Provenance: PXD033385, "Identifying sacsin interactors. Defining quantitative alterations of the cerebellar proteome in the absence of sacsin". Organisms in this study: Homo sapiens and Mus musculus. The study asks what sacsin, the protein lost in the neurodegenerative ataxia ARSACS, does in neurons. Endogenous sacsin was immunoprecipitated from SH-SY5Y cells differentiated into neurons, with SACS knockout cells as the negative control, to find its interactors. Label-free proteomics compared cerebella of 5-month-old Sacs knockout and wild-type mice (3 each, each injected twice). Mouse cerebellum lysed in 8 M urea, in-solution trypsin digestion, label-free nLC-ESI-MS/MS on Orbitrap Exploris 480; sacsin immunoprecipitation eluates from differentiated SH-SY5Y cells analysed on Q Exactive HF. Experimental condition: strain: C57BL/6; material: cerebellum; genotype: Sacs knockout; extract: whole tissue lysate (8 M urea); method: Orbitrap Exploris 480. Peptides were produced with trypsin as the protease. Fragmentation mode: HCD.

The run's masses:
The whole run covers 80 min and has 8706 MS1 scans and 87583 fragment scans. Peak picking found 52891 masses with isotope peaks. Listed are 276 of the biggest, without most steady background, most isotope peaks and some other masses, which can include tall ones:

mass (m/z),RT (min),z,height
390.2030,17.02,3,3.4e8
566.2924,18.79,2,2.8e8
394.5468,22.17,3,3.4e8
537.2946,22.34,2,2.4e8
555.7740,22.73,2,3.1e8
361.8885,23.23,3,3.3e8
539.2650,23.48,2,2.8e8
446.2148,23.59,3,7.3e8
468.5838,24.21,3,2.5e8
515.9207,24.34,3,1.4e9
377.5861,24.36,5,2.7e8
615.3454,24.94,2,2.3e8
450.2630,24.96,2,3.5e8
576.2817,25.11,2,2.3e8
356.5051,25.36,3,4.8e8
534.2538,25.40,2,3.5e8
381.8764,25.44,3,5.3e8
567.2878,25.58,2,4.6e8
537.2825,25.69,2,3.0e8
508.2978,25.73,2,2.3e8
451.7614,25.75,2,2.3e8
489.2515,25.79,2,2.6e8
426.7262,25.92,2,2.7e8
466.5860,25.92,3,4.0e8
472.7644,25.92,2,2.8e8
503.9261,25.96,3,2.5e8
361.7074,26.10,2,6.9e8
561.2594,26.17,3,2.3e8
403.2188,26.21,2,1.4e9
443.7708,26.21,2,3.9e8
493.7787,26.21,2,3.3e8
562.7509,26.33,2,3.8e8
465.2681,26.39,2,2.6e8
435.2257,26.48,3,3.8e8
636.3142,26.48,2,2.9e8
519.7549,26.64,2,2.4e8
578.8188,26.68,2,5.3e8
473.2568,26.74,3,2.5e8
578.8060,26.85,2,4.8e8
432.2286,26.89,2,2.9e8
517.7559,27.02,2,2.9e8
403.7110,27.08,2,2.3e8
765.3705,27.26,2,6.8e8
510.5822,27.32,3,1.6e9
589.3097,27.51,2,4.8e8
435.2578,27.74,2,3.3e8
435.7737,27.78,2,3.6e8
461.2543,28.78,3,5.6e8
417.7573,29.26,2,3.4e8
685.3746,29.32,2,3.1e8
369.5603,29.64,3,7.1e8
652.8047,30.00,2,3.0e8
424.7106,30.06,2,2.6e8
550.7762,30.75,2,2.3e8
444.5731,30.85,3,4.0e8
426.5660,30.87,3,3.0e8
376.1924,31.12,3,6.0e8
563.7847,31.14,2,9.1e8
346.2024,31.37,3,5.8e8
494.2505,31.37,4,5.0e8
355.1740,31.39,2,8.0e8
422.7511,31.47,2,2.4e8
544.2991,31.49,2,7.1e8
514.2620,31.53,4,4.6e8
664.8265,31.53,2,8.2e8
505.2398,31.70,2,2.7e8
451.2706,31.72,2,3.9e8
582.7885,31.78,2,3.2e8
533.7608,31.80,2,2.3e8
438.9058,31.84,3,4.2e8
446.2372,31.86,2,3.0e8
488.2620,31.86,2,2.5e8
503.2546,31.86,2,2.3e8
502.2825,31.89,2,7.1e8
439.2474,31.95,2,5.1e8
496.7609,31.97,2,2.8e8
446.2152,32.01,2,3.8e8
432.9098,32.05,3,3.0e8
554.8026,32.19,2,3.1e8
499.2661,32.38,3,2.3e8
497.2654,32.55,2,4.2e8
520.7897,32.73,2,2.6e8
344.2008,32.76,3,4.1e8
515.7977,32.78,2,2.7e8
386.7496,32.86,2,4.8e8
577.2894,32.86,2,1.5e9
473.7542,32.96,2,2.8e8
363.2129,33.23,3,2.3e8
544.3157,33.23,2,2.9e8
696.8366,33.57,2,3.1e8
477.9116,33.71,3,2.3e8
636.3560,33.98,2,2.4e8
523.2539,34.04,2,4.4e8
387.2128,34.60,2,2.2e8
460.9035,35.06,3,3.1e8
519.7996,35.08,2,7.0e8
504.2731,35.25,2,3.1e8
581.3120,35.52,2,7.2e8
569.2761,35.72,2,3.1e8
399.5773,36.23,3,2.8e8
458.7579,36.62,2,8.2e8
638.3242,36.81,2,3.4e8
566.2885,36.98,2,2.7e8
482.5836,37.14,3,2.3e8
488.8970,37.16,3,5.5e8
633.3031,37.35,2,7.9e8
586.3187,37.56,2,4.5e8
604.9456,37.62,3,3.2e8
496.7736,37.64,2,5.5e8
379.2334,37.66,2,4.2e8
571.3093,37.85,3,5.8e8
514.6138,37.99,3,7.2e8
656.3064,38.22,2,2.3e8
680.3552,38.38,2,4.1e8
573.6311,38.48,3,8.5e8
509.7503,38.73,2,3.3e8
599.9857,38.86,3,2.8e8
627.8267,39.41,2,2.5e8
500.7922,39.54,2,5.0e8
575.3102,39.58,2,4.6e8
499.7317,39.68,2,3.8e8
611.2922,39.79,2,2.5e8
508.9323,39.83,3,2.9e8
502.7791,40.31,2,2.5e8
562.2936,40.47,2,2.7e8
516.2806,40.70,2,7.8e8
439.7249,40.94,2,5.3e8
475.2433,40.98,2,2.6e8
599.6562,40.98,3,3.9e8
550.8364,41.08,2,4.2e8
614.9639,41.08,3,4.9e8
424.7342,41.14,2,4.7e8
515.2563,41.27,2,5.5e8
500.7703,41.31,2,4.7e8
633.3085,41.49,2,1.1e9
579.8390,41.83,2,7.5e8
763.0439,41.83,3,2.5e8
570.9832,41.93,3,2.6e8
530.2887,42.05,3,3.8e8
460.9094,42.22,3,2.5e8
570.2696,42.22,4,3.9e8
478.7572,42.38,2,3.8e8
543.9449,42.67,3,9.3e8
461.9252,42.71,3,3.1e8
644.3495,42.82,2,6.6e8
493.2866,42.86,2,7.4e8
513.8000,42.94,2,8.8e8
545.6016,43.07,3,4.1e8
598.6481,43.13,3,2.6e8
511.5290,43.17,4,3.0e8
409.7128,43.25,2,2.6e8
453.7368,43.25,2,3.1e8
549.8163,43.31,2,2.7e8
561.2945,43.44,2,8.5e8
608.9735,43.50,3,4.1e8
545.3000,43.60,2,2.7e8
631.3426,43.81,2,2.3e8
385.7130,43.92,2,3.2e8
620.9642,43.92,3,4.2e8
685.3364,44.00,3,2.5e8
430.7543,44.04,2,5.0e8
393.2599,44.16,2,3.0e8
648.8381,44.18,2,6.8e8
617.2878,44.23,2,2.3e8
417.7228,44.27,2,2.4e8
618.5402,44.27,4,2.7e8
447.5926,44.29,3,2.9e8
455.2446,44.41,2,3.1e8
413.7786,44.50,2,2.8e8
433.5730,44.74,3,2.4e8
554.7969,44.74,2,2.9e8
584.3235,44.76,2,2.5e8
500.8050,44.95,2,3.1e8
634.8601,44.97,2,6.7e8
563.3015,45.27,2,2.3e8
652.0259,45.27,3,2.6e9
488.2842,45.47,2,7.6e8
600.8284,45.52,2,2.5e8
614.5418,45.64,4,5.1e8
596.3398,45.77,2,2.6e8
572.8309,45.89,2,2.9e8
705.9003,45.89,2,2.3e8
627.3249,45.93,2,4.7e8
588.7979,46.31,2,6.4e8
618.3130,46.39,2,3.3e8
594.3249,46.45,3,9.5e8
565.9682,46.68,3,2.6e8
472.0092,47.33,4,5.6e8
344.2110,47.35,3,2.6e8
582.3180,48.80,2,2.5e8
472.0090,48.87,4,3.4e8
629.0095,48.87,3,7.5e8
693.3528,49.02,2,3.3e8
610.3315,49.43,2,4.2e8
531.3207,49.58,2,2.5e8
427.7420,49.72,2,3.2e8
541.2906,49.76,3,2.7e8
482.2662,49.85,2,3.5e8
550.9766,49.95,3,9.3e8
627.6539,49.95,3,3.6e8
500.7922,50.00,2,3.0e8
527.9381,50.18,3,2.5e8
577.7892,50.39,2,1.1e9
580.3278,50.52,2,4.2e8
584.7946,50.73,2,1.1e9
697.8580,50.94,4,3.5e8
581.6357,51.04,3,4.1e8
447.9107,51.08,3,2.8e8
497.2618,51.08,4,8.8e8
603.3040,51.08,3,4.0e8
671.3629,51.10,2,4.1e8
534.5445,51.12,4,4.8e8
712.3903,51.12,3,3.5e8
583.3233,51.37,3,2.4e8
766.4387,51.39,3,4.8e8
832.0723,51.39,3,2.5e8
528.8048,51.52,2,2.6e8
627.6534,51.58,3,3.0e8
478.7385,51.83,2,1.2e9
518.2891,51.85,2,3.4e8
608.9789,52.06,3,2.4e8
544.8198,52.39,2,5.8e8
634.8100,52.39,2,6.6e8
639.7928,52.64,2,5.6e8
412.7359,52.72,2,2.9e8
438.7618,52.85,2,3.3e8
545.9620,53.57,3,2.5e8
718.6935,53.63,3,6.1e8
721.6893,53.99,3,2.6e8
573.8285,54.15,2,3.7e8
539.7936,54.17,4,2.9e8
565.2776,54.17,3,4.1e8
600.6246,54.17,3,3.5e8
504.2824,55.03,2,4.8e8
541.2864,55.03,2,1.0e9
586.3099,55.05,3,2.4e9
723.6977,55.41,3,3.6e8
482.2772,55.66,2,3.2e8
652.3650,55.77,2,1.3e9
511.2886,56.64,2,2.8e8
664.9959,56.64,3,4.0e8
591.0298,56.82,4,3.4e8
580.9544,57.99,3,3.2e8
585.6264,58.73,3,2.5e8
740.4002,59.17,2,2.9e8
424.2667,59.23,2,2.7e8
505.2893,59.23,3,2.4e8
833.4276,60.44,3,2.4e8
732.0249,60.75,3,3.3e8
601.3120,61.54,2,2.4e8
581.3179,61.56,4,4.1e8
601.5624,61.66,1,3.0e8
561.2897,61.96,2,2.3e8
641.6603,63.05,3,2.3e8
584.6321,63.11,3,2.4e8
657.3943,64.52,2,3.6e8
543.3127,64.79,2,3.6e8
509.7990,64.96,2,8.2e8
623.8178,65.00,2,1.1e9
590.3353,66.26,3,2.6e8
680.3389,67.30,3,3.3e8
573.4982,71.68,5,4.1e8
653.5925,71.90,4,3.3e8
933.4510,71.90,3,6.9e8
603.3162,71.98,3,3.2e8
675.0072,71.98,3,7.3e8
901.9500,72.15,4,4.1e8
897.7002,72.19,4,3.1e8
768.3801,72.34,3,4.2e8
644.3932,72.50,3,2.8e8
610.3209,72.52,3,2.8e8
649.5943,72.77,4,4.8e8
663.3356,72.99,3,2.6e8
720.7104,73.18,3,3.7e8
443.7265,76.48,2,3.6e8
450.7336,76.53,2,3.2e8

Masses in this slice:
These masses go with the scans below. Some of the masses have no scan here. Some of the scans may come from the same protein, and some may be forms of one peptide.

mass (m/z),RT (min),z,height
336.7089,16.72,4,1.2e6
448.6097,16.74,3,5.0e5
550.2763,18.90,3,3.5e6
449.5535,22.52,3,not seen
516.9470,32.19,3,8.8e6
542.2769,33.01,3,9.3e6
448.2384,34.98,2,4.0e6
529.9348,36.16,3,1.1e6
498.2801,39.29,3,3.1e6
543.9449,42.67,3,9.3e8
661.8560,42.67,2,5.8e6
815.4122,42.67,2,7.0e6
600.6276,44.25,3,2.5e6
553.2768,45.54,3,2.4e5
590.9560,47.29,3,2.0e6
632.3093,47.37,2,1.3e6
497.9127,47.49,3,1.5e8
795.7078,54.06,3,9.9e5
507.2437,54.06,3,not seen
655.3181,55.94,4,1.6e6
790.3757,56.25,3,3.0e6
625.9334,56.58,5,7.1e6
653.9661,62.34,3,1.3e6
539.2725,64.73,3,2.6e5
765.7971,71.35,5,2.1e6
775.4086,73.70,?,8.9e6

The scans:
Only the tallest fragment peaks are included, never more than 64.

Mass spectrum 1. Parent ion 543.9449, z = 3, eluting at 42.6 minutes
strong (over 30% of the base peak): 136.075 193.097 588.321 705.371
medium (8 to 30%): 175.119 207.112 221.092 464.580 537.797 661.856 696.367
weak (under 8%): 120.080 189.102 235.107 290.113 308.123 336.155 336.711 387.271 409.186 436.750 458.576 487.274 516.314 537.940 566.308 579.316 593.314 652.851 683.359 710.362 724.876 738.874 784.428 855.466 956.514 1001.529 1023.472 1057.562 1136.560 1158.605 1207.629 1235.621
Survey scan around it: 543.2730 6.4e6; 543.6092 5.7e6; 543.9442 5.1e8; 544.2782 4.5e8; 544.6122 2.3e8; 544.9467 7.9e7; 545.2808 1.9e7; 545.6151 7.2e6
Putative IDs: {"GYSFTTTAEREIVR": "secure"}
From: Actin, cytoplasmic 2 (Actg1, P63260) (or a close relative)
Annotation: 705.371 y12++; 193.097 a2; 136.075 immonium Y; 588.321 y10++; 661.856 y11++; 221.092 b2; 537.797 y9++; 207.112 int. SF-CO; 175.119 y1; 696.367 y12-H2O++; 120.080 immonium F; 487.274 y8++; 308.123 b3; 290.113 b3-H2O; 235.107 int. SF; 956.514 y8-NH3; 855.466 y7-NH3; 336.711 y5++; 537.940 precursor-H2O+++; 1057.562 y9-NH3; 652.851 y11-H2O++; 1158.605 y10-NH3; 436.750 y7++; 579.316 y10-H2O++; 784.428 y6-NH3; 387.271 y3; 336.155 int. SFT; 516.314 y4

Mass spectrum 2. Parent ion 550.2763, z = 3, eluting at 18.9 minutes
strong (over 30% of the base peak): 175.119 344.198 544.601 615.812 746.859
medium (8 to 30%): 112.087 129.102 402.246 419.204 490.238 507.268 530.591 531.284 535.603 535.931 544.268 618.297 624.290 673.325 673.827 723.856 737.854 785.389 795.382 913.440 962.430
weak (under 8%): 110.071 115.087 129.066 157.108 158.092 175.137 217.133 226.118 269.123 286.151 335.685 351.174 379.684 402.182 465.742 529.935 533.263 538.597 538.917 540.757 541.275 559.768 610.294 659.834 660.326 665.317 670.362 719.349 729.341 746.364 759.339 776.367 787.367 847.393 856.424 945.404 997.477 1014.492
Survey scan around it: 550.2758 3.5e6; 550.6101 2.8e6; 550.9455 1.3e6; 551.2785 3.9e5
Putative IDs: {"RFDAQTGADREVQR": "secure"}
From: 26S proteasome regulatory subunit 6B (Psmc4, P54775)
Annotation: 544.601 precursor-NH3+++; 615.812 y11++; 175.119 y1; 344.198 y5++; 746.859 y13++; 419.204 b3; 737.854 b13++; 673.827 b12++; 962.430 b9; 531.284 y4; 673.325 y12++; 618.297 b5; 544.268 precursor-H2O+++; 624.290 b11++; 913.440 y8-NH3; 785.389 y6-NH3; 490.238 b4; 402.246 y3; 112.087 immonium R-NH3; 1014.492 y9-NH3; 157.108 y1-H2O; 665.317 b12-NH3++; 856.424 y7-NH3; 465.742 y8++; 158.092 y1-NH3; 559.768 b10++; 379.684 b7-H2O++; 776.367 b7; 129.066 int. GA; 351.174 b6-H2O++; 729.341 b13-NH3++; 670.362 y5-NH3; 286.151 y2-NH3; 759.339 b7-NH3; 335.685 y5-NH3++; 402.182 b3-NH3; 945.404 b9-NH3; 847.393 b8; 719.349 b6

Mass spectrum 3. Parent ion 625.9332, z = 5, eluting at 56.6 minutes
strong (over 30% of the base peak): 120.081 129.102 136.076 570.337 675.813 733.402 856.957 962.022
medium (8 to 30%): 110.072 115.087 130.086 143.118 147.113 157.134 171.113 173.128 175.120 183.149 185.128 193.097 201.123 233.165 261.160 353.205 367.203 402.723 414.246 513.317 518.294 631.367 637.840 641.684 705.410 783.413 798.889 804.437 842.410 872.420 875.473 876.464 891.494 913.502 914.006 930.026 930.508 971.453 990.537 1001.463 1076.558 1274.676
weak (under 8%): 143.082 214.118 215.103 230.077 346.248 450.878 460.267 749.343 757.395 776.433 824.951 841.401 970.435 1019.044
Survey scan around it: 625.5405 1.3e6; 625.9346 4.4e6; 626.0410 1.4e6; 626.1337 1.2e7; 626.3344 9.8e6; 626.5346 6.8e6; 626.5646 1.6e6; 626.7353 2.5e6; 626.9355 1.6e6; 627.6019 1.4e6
Putative IDs: {"RSLGVGYAAVDNPIFYKPNTAM(ox)LLGDAKK": "secure"}
From: NAD(P) transhydrogenase, mitochondrial (Nnt, Q61941)
Annotation: 136.076 immonium Y; 570.337 b6; 120.081 immonium F; 733.402 b7; 129.102 y1-H2O; 856.957 y15++; 962.022 y17++; 1274.676 y12; 804.437 b8; 143.118 int. LG-CO; 641.684 y17+++; 875.473 b9; 783.413 y14++; 914.006 y16++ 13C; 637.840 y12++; 513.317 b5; 147.113 y1; 173.128 int. SL-CO; 414.246 b4; 171.113 int. LG; 518.294 y5; 402.723 b8++; 367.203 b7++; 233.165 int. IF-CO; 1076.558 y19++; 913.502 y16++; 130.086 y1-NH3; 201.123 int. SL; 891.494 y8; 115.087 int. AA-CO; 930.026 y17-CH4SO++; 261.160 int. IF; 824.951 y15-CH4SO++; 215.103 int. VD; 1019.044 y18++; 143.082 int. AA; 230.077 int. DN; 214.118 int. GVG; 346.248 y3

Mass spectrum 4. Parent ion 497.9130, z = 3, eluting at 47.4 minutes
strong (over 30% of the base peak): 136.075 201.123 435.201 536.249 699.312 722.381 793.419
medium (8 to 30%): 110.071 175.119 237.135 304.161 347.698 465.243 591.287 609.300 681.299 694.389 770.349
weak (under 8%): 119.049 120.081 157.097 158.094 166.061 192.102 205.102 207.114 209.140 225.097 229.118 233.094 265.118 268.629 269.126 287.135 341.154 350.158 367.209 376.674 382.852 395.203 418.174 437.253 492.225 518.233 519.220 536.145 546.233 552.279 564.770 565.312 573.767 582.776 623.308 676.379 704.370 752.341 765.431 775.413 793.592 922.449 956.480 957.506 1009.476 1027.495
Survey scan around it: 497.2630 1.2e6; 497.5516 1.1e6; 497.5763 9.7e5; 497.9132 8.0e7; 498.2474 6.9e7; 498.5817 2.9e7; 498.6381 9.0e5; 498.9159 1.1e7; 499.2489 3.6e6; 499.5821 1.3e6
Putative IDs: {"DIVHSGLAYTMER": "secure"}
From: Glutamate dehydrogenase 1, mitochondrial (Glud1, P26443)
Annotation: 136.075 immonium Y; 536.249 y4; 699.312 y5; 722.381 b7; 793.419 b8; 201.123 a2; 435.201 y3; 609.300 b6; 175.119 y1; 110.071 immonium H; 770.349 y6; 681.299 y5-H2O; 304.161 y2; 591.287 b6-H2O; 694.389 a7; 465.243 b4; 237.135 int. VH; 1027.495 y9; 1009.476 y9-H2O; 229.118 b2; 752.341 y6-H2O; 376.674 y6-H2O++; 552.279 b5; 395.203 int. HSGL; 205.102 int. TM-CO; 573.767 y10-H2O++; 956.480 b9; 775.413 b8-H2O; 287.135 y2-NH3; 233.094 int. TM; 341.154 y5-H2O++; 265.118 int. YT; 623.308 y11-H2O++; 350.158 y5++; 519.220 y4-NH3; 582.776 y10++; 209.140 int. VH-CO; 268.629 y4++; 922.449 y8-H2O; 418.174 y3-NH3; 437.253 a4; 704.370 b7-H2O; 158.094 y1-NH3; 225.097 int. HS; 518.233 y4-H2O

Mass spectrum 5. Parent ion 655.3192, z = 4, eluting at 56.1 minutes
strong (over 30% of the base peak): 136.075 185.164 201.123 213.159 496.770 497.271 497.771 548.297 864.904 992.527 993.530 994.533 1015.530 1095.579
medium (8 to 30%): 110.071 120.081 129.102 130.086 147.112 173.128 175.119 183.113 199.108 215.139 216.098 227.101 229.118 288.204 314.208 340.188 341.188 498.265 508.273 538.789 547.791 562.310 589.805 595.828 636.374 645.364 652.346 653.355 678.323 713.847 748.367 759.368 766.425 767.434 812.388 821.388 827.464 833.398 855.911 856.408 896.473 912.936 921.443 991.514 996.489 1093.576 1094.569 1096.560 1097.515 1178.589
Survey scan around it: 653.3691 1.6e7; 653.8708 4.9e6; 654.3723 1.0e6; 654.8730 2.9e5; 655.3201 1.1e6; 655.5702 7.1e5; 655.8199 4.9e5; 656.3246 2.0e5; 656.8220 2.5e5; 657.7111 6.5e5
Putative IDs: {"DLYANTVLSGGTTM(ox)YPGIADRMQK": "uncertain", "DLYANTVLSGGTTM(ox)YPGLADRMQK": "uncertain"}
The I/L forms fit the peaks equally well.
From: Actin, cytoplasmic 2 (Actg1, P63260) (or a close relative)
Annotation, taking the likeliest candidate: 201.123 a2; 1015.530 y9; 136.075 immonium Y; 864.904 y16++; 129.102 y1-H2O; 921.443 y17++; 229.118 b2; 314.208 int. TVL; 821.388 y15++; 748.367 y6; 147.112 y1; 912.936 y17-NH3++; 856.408 y16-H2O++ 13C; 508.273 y9++; 1178.589 y10; 812.388 y15-H2O++; 855.911 y16-H2O++; 216.098 int. GGT; 759.368 b7-H2O; 713.847 y12++; 130.086 y1-NH3; 589.805 y10++; 562.310 y4

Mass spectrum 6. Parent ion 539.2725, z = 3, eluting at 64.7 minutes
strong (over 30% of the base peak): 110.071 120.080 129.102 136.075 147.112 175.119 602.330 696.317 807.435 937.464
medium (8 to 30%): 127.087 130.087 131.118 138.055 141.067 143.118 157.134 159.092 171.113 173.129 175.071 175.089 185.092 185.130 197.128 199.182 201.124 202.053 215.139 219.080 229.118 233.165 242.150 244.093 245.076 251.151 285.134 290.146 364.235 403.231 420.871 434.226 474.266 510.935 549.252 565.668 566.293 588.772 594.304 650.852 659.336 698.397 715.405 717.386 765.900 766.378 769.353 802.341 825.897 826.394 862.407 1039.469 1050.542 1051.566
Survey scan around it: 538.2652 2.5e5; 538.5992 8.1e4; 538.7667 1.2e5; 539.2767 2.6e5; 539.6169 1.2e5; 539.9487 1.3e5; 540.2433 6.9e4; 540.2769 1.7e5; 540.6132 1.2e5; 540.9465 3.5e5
Putative IDs: {"LQGMEQDVLQAIDR": "secure"}
From: NCK-interacting protein with SH3 domain (Nckipsd, Q9ESJ4)
Annotation: 175.119 y1; 602.330 y5; 474.266 y4; 715.405 y6; 242.150 b2; 403.231 y3; 802.341 b7; 290.146 y2

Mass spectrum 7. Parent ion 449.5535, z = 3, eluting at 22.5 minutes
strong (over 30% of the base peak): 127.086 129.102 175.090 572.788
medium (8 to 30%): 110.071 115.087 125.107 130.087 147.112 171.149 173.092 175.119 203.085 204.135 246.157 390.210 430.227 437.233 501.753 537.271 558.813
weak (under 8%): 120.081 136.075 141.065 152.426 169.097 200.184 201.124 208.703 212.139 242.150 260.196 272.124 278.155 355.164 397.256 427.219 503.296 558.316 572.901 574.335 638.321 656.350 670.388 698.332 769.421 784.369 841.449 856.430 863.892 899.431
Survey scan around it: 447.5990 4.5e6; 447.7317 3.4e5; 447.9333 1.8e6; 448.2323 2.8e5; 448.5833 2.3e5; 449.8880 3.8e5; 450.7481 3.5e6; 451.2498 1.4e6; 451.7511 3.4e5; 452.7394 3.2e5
Putative IDs: {"AMAAEAEAAREAR": "secure"}
From: Stomatin (Stom, P54116)
Annotation: 572.788 y11++; 175.090 a2; 537.271 y10++; 203.085 b2; 246.157 y2; 501.753 y9++; 175.119 y1; 437.233 y8++; 272.124 int. AAE; 856.430 y8-NH3; 656.350 y6-NH3

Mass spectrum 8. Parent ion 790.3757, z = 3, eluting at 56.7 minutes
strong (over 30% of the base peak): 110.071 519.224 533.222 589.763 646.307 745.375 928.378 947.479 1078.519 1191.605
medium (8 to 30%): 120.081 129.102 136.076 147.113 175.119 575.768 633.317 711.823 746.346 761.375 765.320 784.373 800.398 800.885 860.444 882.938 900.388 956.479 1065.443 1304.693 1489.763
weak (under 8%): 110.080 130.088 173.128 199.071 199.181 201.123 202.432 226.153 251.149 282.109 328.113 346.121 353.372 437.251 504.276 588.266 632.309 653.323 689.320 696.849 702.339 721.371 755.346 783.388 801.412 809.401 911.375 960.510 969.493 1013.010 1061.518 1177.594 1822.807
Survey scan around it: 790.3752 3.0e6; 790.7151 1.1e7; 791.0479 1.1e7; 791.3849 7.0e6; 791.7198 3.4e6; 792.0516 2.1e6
Putative IDs: {"YERDSNYHLLMSVQESLER": "secure"}
From: Glutamate dehydrogenase 1, mitochondrial (Glud1, P26443)
Annotation: 533.222 b8++; 589.763 b9++; 110.071 immonium H; 1078.519 y9; 1191.605 y10; 928.378 b7; 947.479 y8; 646.307 b10++; 761.375 y6; 1304.693 y11; 746.346 b12-H2O++; 860.444 y7; 711.823 b11++; 900.388 a7; 1065.443 b8; 633.317 y5; 175.119 y1; 765.320 b6; 784.373 precursor-H2O+++; 136.076 immonium Y; 755.346 b12++; 721.371 y12++; 173.128 int. SL-CO; 504.276 y4; 251.149 int. HL; 201.123 int. SL

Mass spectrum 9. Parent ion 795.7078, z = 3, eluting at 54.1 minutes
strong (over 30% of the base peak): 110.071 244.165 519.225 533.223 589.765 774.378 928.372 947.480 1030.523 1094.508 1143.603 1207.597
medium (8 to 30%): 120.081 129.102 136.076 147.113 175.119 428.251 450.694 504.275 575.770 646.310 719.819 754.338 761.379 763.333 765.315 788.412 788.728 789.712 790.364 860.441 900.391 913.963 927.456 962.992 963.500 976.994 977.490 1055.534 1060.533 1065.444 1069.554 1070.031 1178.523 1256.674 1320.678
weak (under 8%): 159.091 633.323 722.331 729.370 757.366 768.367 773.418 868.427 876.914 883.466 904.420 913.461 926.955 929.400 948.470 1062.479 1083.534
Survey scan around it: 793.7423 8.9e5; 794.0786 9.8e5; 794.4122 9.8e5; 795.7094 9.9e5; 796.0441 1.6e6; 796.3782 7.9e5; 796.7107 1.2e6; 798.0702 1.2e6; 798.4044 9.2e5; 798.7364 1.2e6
Relative to scan 8, this peptide measures about 16.00 Da heavier. The peaks in common include that scan's b9++, b10++, y1, y4, y5, y6, y7 and y8. Moved by the same mass, divided by the ion's charge: scan 8's b11++ to 719.819, b12++ to 763.333, y9 to 1094.508, y10 to 1207.597, y11 to 1320.678.
Putative IDs: {"YERDSNYHLLM(ox)SVQESLER": "secure"}
From: Glutamate dehydrogenase 1, mitochondrial (Glud1, P26443)
Annotation: 533.223 b8++; 774.378 precursor-CH4SO+++; 110.071 immonium H; 928.372 b7; 589.765 b9++; 1143.603 y10-CH4SO; 1207.597 y10; 1094.508 y9; 947.480 y8; 761.379 y6; 719.819 b11++; 789.712 precursor-H2O+++; 646.310 b10++; 860.441 y7; 1065.444 b8; 136.076 immonium Y; 1320.678 y11; 175.119 y1; 504.275 y4; 763.333 b12++; 765.315 b6; 1178.523 b9; 754.338 b12-H2O++; 729.370 y12++; 876.914 b14++; 633.323 y5

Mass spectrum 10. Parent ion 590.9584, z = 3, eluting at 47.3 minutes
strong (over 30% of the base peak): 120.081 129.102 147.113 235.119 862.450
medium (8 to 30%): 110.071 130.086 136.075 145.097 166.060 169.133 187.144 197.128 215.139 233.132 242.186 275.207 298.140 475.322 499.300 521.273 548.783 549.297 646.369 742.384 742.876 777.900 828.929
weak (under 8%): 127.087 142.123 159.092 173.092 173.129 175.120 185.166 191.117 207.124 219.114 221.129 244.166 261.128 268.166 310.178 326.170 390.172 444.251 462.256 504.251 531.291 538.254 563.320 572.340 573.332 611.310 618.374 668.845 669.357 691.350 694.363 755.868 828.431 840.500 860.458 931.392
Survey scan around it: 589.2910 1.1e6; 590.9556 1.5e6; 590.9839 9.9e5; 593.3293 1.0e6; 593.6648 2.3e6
Putative IDs: {"M(ox)LEGLDPHPMLPNYK": "secure"}
From: DNA topoisomerase 2-beta (Top2b, Q64511)
Annotation: 129.102 y1-H2O; 862.450 y7; 147.113 y1; 110.071 immonium H; 233.132 a2; 136.075 immonium Y; 130.086 y1-NH3; 521.273 y4; 548.783 y9++; 197.128 b2-CH4SO; 390.172 b3; 261.128 b2; 691.350 y12++; 504.251 y4-NH3; 755.868 y13++; 310.178 y2; 326.170 b3-CH4SO

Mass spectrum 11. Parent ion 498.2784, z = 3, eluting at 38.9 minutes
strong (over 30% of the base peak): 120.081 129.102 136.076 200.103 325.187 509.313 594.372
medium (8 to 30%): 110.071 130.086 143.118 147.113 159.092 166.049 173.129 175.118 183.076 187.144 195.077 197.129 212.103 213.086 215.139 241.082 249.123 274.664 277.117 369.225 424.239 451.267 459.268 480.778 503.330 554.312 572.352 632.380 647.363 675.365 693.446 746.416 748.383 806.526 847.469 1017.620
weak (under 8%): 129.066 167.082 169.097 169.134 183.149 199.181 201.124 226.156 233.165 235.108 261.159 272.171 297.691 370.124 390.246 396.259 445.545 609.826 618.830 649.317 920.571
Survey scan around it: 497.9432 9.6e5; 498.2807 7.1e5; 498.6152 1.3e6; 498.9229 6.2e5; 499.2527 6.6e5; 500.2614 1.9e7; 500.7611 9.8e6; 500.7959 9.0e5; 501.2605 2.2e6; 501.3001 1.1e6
Putative IDs: {"AQFEPNLVPKPPR": "secure"}
From: Diacylglycerol lipase-alpha (Dagla, Q6WQJ1)
Annotation: 594.372 y5; 120.081 immonium F; 509.313 y9++; 200.103 b2; 325.187 int. PNL; 183.076 b2-NH3; 1017.620 y9; 175.118 y1; 693.446 y6; 369.225 y3; 647.363 y11++; 806.526 y7; 297.691 y5++; 920.571 y8; 272.171 y2
Probably co-isolated: EEEFLTNELSRK (3+), giving 147.113 y1; 390.246 y3; 503.330 y4; 746.416 y6; 847.469 y7

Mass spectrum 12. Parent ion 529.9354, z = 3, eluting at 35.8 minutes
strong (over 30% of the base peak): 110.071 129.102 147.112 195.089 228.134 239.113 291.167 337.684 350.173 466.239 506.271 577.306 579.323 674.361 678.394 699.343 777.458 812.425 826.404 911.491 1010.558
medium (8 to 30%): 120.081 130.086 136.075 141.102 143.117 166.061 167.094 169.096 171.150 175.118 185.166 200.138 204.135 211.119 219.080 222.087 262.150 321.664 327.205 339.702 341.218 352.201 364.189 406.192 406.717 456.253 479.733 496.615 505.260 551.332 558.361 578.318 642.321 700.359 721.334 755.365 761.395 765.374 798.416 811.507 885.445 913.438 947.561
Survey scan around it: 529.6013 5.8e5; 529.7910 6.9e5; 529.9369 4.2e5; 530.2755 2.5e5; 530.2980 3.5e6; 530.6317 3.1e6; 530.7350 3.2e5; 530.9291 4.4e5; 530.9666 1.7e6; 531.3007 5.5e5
Putative IDs: {"DSERGPLASPAFSPR as its M+1 isotope": "uncertain", "DPERGSLASPAFSPR as its M+1 isotope": "outside chance"}
The evidence is split between these peptides.
Annotation, taking the likeliest candidate: 674.361 y6; 337.684 y6++; 577.306 y5; 826.404 b8; 506.271 y4; 913.438 b9; 175.118 y1; 755.365 b7; 120.081 immonium F; 885.445 a9; 761.395 y7

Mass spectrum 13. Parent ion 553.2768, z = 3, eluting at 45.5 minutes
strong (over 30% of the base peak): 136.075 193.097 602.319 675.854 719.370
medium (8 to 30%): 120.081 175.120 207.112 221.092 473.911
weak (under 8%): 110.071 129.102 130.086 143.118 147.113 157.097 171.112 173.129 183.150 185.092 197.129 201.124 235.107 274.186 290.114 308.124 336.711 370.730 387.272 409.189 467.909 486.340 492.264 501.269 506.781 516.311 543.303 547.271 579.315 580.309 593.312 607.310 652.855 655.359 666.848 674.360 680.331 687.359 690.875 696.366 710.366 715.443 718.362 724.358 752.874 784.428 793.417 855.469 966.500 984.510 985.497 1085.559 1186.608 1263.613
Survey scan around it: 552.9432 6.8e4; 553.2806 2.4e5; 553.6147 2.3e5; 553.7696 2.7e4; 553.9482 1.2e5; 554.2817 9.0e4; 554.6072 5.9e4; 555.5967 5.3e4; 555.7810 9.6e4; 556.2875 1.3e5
Against scan 1, this peptide measures about 28.00 Da heavier. Recurring here: that scan's b2, b3, y1, y3, y4 and y5++. Shifted by that mass, divided by the ion's charge: that scan's y8++ to 501.269, y10++ to 602.319, y11++ to 675.854, y12++ to 719.370.
Putative IDs: {"GYSFTTT(fo)AEREIVR": "probable"}
From: Actin, cytoplasmic 2 (Actg1, P63260) (or a close relative)
Annotation: 719.370 y12++; 193.097 a2; 136.075 immonium Y; 602.319 y10++; 675.854 y11++; 221.092 b2; 175.120 y1; 120.081 immonium F; 207.112 int. SF-CO; 710.366 y12-H2O++; 547.271 precursor-H2O+++; 308.124 b3; 235.107 int. SF; 336.711 y5++; 290.114 b3-H2O; 387.272 y3; 1085.559 y9-NH3; 593.312 y10-H2O++; 1186.608 y10-NH3; 784.428 y6-NH3; 666.848 y11-H2O++; 984.510 y8-NH3; 855.469 y7-NH3; 501.269 y8++; 492.264 y8-H2O++; 516.311 y4; 274.186 y2

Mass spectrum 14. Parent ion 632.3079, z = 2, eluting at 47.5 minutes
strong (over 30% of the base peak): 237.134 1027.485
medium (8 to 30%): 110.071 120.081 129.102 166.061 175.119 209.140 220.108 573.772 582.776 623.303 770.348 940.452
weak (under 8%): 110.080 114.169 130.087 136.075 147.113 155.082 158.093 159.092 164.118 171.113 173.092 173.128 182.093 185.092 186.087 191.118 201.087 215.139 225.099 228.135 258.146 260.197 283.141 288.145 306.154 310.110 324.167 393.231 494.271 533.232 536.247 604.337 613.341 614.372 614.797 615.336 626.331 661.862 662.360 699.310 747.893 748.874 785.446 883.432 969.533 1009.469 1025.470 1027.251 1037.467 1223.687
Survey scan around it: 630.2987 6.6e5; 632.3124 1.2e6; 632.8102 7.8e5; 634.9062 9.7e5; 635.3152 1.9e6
Compared with scan 4, the neutral mass is about 228.12 Da lighter. The peaks in common include that scan's y1, y4, y5, y6, y9 and y10++. Shifted by that mass: that scan's b4 to 237.134 (b2 here), b5 to 324.167 (b3 here), b7 to 494.271 (b5 here).
Putative IDs: {"VHSGLAYTMER": "secure"}
From: Glutamate dehydrogenase 1, mitochondrial (Glud1, P26443)
Annotation: 1027.485 y9; 237.134 b2; 940.452 y8; 582.776 y10++; 110.071 immonium H; 573.772 y10-H2O++; 770.348 y6; 623.303 precursor-H2O++; 175.119 y1; 209.140 a2; 136.075 immonium Y; 1009.469 y9-H2O; 883.432 y7; 699.310 y5; 324.167 b3; 225.099 int. HS; 494.271 b5; 306.154 b3-H2O; 171.113 int. GL; 258.146 int. SGL; 536.247 y4; 158.093 y1-NH3

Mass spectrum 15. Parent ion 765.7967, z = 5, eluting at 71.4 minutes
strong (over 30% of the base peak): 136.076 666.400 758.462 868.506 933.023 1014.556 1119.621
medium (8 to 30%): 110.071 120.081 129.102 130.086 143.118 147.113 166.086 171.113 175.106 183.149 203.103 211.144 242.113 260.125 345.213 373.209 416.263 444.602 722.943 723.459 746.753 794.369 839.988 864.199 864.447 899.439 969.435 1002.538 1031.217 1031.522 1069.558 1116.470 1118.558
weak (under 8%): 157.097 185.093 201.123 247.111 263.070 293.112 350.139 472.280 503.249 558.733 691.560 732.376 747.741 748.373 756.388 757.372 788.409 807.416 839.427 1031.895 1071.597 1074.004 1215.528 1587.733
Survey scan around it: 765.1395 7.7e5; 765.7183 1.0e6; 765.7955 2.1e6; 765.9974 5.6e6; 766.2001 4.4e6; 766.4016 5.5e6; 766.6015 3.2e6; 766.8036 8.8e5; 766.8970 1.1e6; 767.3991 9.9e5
Putative IDs: {"TTGIVM(ox)DSGDGVTHTVPIYEGYALPHAILRLDLAGR": "probable"}
From: Actin, cytoplasmic 2 (Actg1, P63260) (or a close relative)
Annotation: 666.400 y12++; 136.076 immonium Y; 868.506 y16++; 1119.621 y20++; 758.462 y14++; 1014.556 y18++; 933.023 y17++; 746.753 y20+++; 242.113 b3-H2O; 345.213 a4; 260.125 b3; 203.103 b2; 839.988 y15++; 722.943 y13++; 183.149 int. PI-CO; 129.102 int. GV-CO; 444.602 y12+++; 175.106 a2; 373.209 b4; 143.118 int. GI-CO; 1069.558 y30+++; 211.144 int. PI; 110.071 immonium H; 171.113 int. GI; 416.263 y4; 1031.217 y29+++; 899.439 b18++; 794.369 b16++; 1074.004 b21++; 157.097 int. GV; 185.093 b2-H2O; 1587.733 b16; 472.280 b5; 503.249 int. PIYE; 263.070 int. M(ox)D; 293.112 int. YE; 201.123 int. VT; 757.372 b8-CH4SO; 247.111 int. VM(ox)

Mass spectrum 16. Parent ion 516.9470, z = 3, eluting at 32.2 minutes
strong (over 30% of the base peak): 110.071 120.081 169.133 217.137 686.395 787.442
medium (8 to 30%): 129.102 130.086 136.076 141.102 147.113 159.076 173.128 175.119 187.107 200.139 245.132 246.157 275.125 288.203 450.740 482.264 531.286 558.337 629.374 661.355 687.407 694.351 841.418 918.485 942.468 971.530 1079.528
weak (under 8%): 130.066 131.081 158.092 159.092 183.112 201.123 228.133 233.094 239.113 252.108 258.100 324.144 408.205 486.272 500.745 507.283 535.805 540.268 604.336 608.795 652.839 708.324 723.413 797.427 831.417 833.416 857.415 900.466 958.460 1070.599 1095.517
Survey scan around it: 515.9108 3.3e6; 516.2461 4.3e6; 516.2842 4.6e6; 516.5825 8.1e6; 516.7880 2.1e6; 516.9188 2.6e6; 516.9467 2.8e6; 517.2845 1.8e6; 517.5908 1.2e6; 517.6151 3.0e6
Putative IDs: {"NLNHVSYGRLTFK": "probable"}
From: Glutamate dehydrogenase 1, mitochondrial (Glud1, P26443) (or a close relative)
Annotation: 110.071 immonium H; 120.081 immonium F; 136.076 immonium Y; 129.102 y1-H2O; 200.139 a2; 147.113 y1; 971.530 y8; 130.086 y1-NH3; 661.355 y11++; 1070.599 y9; 604.336 y10++; 228.133 b2; 535.805 y9++; 486.272 y8++; 652.839 y11-NH3++

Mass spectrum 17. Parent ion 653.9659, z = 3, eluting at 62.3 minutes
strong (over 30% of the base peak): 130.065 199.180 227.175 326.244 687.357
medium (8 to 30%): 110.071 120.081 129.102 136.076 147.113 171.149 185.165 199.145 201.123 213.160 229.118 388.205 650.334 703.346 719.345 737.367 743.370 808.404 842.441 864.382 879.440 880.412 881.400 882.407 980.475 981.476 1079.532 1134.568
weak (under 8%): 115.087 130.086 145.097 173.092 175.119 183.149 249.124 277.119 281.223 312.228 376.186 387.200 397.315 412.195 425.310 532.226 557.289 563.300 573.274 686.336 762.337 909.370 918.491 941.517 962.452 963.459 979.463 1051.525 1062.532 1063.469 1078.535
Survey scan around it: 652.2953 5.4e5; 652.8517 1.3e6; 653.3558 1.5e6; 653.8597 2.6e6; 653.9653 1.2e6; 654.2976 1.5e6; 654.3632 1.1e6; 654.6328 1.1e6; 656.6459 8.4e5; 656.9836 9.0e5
Putative IDs: {"LDFEQEM(ox)ATAASSSSLEK": "secure"}
From: Actin, cytoplasmic 2 (Actg1, P63260) (or a close relative)
Annotation: 120.081 immonium F; 808.404 y8; 737.367 y7; 879.440 y9; 229.118 b2; 147.113 y1; 201.123 a2; 650.334 y6; 129.102 y1-H2O; 1134.568 y12-CH4SO; 762.337 b6; 130.086 y1-NH3; 963.459 y10-NH3; 563.300 y5; 376.186 b3; 909.370 b7; 1051.525 y11

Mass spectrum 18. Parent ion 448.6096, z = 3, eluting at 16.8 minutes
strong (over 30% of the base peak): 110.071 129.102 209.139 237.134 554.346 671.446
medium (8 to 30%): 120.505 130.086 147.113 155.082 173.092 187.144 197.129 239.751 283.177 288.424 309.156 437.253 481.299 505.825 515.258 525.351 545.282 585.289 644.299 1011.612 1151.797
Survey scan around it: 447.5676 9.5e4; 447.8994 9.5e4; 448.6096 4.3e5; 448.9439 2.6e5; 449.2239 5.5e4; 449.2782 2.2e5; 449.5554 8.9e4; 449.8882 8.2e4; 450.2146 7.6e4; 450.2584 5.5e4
Putative IDs: {"HVPGPGKPVLSKK": "probable"}
From: APC membrane recruitment protein 2 (Amer2, Q8CCJ4)
Annotation: 129.102 y1-H2O; 209.139 a2; 237.134 b2; 671.446 y6; 554.346 y11++; 110.071 immonium H; 147.113 y1; 309.156 int. PGPG; 437.253 int. PGPGK; 197.129 int. VP; 505.825 y10++; 155.082 int. PG; 283.177 int. PGK; 130.086 y1-NH3; 545.282 b6

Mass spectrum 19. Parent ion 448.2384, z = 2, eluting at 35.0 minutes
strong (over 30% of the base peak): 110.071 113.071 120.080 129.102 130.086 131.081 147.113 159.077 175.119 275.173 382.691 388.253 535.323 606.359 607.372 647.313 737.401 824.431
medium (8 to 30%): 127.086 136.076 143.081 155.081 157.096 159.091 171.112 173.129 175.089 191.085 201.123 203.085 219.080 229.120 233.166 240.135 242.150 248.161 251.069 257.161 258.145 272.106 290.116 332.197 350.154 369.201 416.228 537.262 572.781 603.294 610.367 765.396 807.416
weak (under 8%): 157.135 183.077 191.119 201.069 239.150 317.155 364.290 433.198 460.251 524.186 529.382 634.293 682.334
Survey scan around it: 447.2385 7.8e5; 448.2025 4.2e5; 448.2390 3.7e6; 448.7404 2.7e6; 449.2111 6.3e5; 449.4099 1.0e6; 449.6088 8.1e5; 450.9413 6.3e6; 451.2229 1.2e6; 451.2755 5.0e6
Putative IDs: {"ASMAFLQK": "secure"}
From: Platelet-activating factor acetylhydrolase (Pla2g7, Q60963)
Annotation: 606.359 y5; 129.102 y1-H2O; 147.113 y1; 737.401 y6; 131.081 a2; 120.080 immonium F; 535.323 y4; 130.086 y1-NH3; 159.077 b2; 824.431 y7; 388.253 y3; 275.173 y2; 258.145 y2-NH3; 191.085 int. SM-CO; 350.154 int. MAF; 272.106 b3-H2O; 257.161 y2-H2O; 203.085 int. MA; 175.089 int. MA-CO; 290.116 b3; 242.150 int. LQ; 332.197 int. AFL; 219.080 int. SM; 369.201 y6++; 603.294 b6-H2O; 201.069 int. SM-H2O; 460.251 int. AFLQ

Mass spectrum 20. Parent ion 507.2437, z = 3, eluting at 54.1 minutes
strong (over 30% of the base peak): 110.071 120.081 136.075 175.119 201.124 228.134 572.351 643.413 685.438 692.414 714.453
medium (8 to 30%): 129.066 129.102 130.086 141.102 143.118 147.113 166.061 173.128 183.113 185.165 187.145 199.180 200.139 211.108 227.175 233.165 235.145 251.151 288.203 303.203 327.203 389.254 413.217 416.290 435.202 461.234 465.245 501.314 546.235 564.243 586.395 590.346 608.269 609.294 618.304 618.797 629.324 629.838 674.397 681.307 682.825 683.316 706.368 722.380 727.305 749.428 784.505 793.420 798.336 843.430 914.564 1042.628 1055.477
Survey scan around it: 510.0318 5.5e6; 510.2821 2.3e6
Relative to scan 4, the neutral mass is about 27.99 Da heavier. The peaks in common include scan 4's b4, b6, b7, b8, y1 and y3. Shifted by that mass: scan 4's y4 to 564.243, y5 to 727.305, y6 to 798.336, y9 to 1055.477.
Putative IDs: {"DIVHSGLAYT(fo)MER": "probable"}
From: Glutamate dehydrogenase 1, mitochondrial (Glud1, P26443)
Annotation: 136.075 immonium Y; 110.071 immonium H; 175.119 y1; 201.124 a2; 727.305 y5; 722.380 b7; 609.294 b6; 546.235 y4-H2O; 564.243 y4; 793.420 b8; 435.202 y3; 211.108 b2-H2O; 465.245 b4; 1055.477 y9; 798.336 y6

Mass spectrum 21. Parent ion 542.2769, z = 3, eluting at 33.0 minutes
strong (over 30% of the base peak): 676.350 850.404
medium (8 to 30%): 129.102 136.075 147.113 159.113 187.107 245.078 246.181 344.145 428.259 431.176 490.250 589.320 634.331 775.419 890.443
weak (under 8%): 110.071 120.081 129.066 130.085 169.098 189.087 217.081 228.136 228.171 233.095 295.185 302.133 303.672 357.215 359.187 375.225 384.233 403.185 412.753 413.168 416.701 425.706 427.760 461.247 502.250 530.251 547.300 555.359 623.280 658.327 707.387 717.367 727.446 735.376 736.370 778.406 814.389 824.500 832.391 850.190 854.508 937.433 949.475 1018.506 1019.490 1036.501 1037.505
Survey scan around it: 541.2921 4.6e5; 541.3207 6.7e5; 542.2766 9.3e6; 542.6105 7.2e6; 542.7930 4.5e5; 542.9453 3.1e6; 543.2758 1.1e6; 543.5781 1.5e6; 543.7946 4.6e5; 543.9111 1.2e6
Putative IDs: {"GGIRYSTDVSVDEVK": "secure"}
From: Glutamate dehydrogenase 1, mitochondrial (Glud1, P26443) (or a close relative)
Annotation: 850.404 b8; 676.350 y6; 490.250 y4; 589.320 y5; 187.107 int. VS; 246.181 y2; 136.075 immonium Y; 159.113 int. VS-CO; 775.419 y7; 431.176 int. SVDE; 147.113 y1; 634.331 b6; 890.443 y8; 129.102 y1-H2O; 344.145 int. VDE; 245.078 int. DE; 217.081 int. TD; 302.133 int. DVS; 130.085 y1-NH3; 949.475 b9; 384.233 b4; 717.367 b7-H2O; 375.225 y3; 735.376 b7; 357.215 y3-H2O; 547.300 b5; 1018.506 b10-H2O; 425.706 b8++; 416.701 b8-H2O++; 189.087 int. ST; 707.387 a7; 169.098 int. VS-H2O; 832.391 b8-H2O; 228.171 y2-H2O; 228.136 b3; 1037.505 b10 13C; 1019.490 b10-NH3; 1036.501 b10; 359.187 b7-H2O++

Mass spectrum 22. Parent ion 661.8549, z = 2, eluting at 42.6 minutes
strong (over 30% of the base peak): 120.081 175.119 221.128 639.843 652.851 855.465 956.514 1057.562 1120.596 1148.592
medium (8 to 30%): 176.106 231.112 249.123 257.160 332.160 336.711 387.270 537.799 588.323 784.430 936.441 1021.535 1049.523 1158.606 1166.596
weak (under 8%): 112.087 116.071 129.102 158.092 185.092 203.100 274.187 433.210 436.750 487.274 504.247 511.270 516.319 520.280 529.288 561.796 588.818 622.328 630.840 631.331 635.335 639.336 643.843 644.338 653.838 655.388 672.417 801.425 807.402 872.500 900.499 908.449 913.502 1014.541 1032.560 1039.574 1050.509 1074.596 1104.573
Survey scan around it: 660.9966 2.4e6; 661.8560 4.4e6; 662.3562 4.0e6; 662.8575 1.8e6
Against scan 1, this peptide measures about 307.12 Da lighter. The two peak together, so the shorter may have broken off the longer in the ion source. Recurring here: that scan's y1, y3, y4, y5++, y7++, y8++, y9++ and y10++.
Putative IDs: {"FTTTAEREIVR": "secure"}
From: Actin, cytoplasmic 2 (Actg1, P63260) (or a close relative)
Annotation: 175.119 y1; 1148.592 b10; 652.851 precursor-H2O++; 1057.562 y9-NH3; 120.081 immonium F; 855.465 y7-NH3; 956.514 y8-NH3; 221.128 a2; 1120.596 a10; 336.711 y5++; 249.123 b2; 1049.523 b9; 936.441 b8; 784.430 y6-NH3; 1158.606 y10-NH3; 387.270 y3; 332.160 b3-H2O; 231.112 b2-H2O; 537.799 y9++; 1021.535 a9; 588.323 y10++; 257.160 y2-NH3; 158.092 y1-NH3; 655.388 y5-NH3; 908.449 a8; 487.274 y8++; 516.319 y4; 436.750 y7++; 274.187 y2; 672.417 y5; 807.402 b7; 112.087 immonium R-NH3; 529.288 y9-NH3++; 203.100 int. TT; 433.210 b4-H2O; 1074.596 y9; 185.092 int. TT-H2O; 872.500 y7; 504.247 b5-H2O

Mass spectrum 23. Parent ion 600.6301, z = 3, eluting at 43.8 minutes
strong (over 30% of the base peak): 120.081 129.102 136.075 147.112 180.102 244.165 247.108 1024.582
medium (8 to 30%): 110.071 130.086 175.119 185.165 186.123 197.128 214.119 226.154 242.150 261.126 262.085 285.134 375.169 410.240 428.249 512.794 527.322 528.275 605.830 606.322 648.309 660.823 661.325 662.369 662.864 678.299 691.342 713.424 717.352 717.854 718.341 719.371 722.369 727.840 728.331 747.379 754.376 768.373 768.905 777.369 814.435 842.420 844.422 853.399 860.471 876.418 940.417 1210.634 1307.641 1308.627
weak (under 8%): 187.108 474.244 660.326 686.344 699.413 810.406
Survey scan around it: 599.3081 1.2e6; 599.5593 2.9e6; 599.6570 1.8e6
Putative IDs: {"RNFTEVLSPNMYNSK": "probable"}
From: Threonine--tRNA ligase 2, cytoplasmic (Tars3, Q8BLY2)
Annotation: 136.075 immonium Y; 120.081 immonium F; 129.102 y1-H2O; 147.112 y1; 747.379 b6; 648.309 b5; 717.854 b12-H2O++; 130.086 y1-NH3; 718.341 b12-NH3++; 940.417 y8; 860.471 b7; 474.244 b8++
Probably co-isolated: IM(ox)NVIGEPIDERGPIK (3+), giving 261.126 b2; 375.169 b3; 699.413 y6; 814.435 y7; 1024.582 y9; 1210.634 y11

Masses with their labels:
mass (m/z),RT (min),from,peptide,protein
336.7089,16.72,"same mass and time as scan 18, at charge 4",HVPGPGKPVLSKK,Amer2
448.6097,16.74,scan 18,HVPGPGKPVLSKK,Amer2
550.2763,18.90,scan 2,RFDAQTGADREVQR,Psmc4
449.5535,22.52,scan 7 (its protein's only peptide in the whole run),AMAAEAEAAREAR,Stom (rests on one peptide)
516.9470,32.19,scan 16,NLNHVSYGRLTFK,Glud1 (or a close relative)
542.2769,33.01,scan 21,GGIRYSTDVSVDEVK,Glud1 (or a close relative)
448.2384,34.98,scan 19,ASMAFLQK,Pla2g7
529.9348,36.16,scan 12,DSERGPLASPAFSPR as its M+1 isotope (uncertain),-
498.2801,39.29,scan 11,AQFEPNLVPKPPR,Dagla
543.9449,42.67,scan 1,GYSFTTTAEREIVR,Actg1 (or a close relative)
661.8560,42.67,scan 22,FTTTAEREIVR,Actg1 (or a close relative)
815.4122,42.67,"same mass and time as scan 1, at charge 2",GYSFTTTAEREIVR,Actg1 (or a close relative)
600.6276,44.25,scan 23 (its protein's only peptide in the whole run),RNFTEVLSPNMYNSK,Tars3 (rests on one peptide)
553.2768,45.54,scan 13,GYSFTTT(fo)AEREIVR,Actg1 (or a close relative)
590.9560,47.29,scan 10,M(ox)LEGLDPHPMLPNYK,Top2b
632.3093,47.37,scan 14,VHSGLAYTMER,Glud1
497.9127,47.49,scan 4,DIVHSGLAYTMER,Glud1
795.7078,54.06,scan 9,YERDSNYHLLM(ox)SVQESLER,Glud1
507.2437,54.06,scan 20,DIVHSGLAYT(fo)MER,Glud1
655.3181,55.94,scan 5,DLYANTVLSGGTTM(ox)YPGIADRMQK (I or L uncertain),Actg1 (or a close relative)
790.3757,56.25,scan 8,YERDSNYHLLMSVQESLER,Glud1
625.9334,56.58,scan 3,RSLGVGYAAVDNPIFYKPNTAM(ox)LLGDAKK,Nnt
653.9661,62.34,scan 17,LDFEQEM(ox)ATAASSSSLEK,Actg1 (or a close relative)
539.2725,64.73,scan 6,LQGMEQDVLQAIDR,Nckipsd
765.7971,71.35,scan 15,TTGIVM(ox)DSGDGVTHTVPIYEGYALPHAILRLDLAGR,Actg1 (or a close relative)
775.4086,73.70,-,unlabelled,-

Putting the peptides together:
- Scans 1, 5, 13, 15, 17 and 22: 5 peptides of Actin, cytoplasmic 2 (Actg1, P63260). These scans cover residues 148-183, 197-210, 221-238 and 292-315 of its 375 residues. Each could also come from a close relative.
- Scans 4, 8, 9, 14, 16, 20 and 21: 5 peptides of Glutamate dehydrogenase 1, mitochondrial (Glud1, P26443). These scans cover residues 148-162, 445-476 and 504-516 of its 558 residues. 2 of the peptides could also come from a close relative.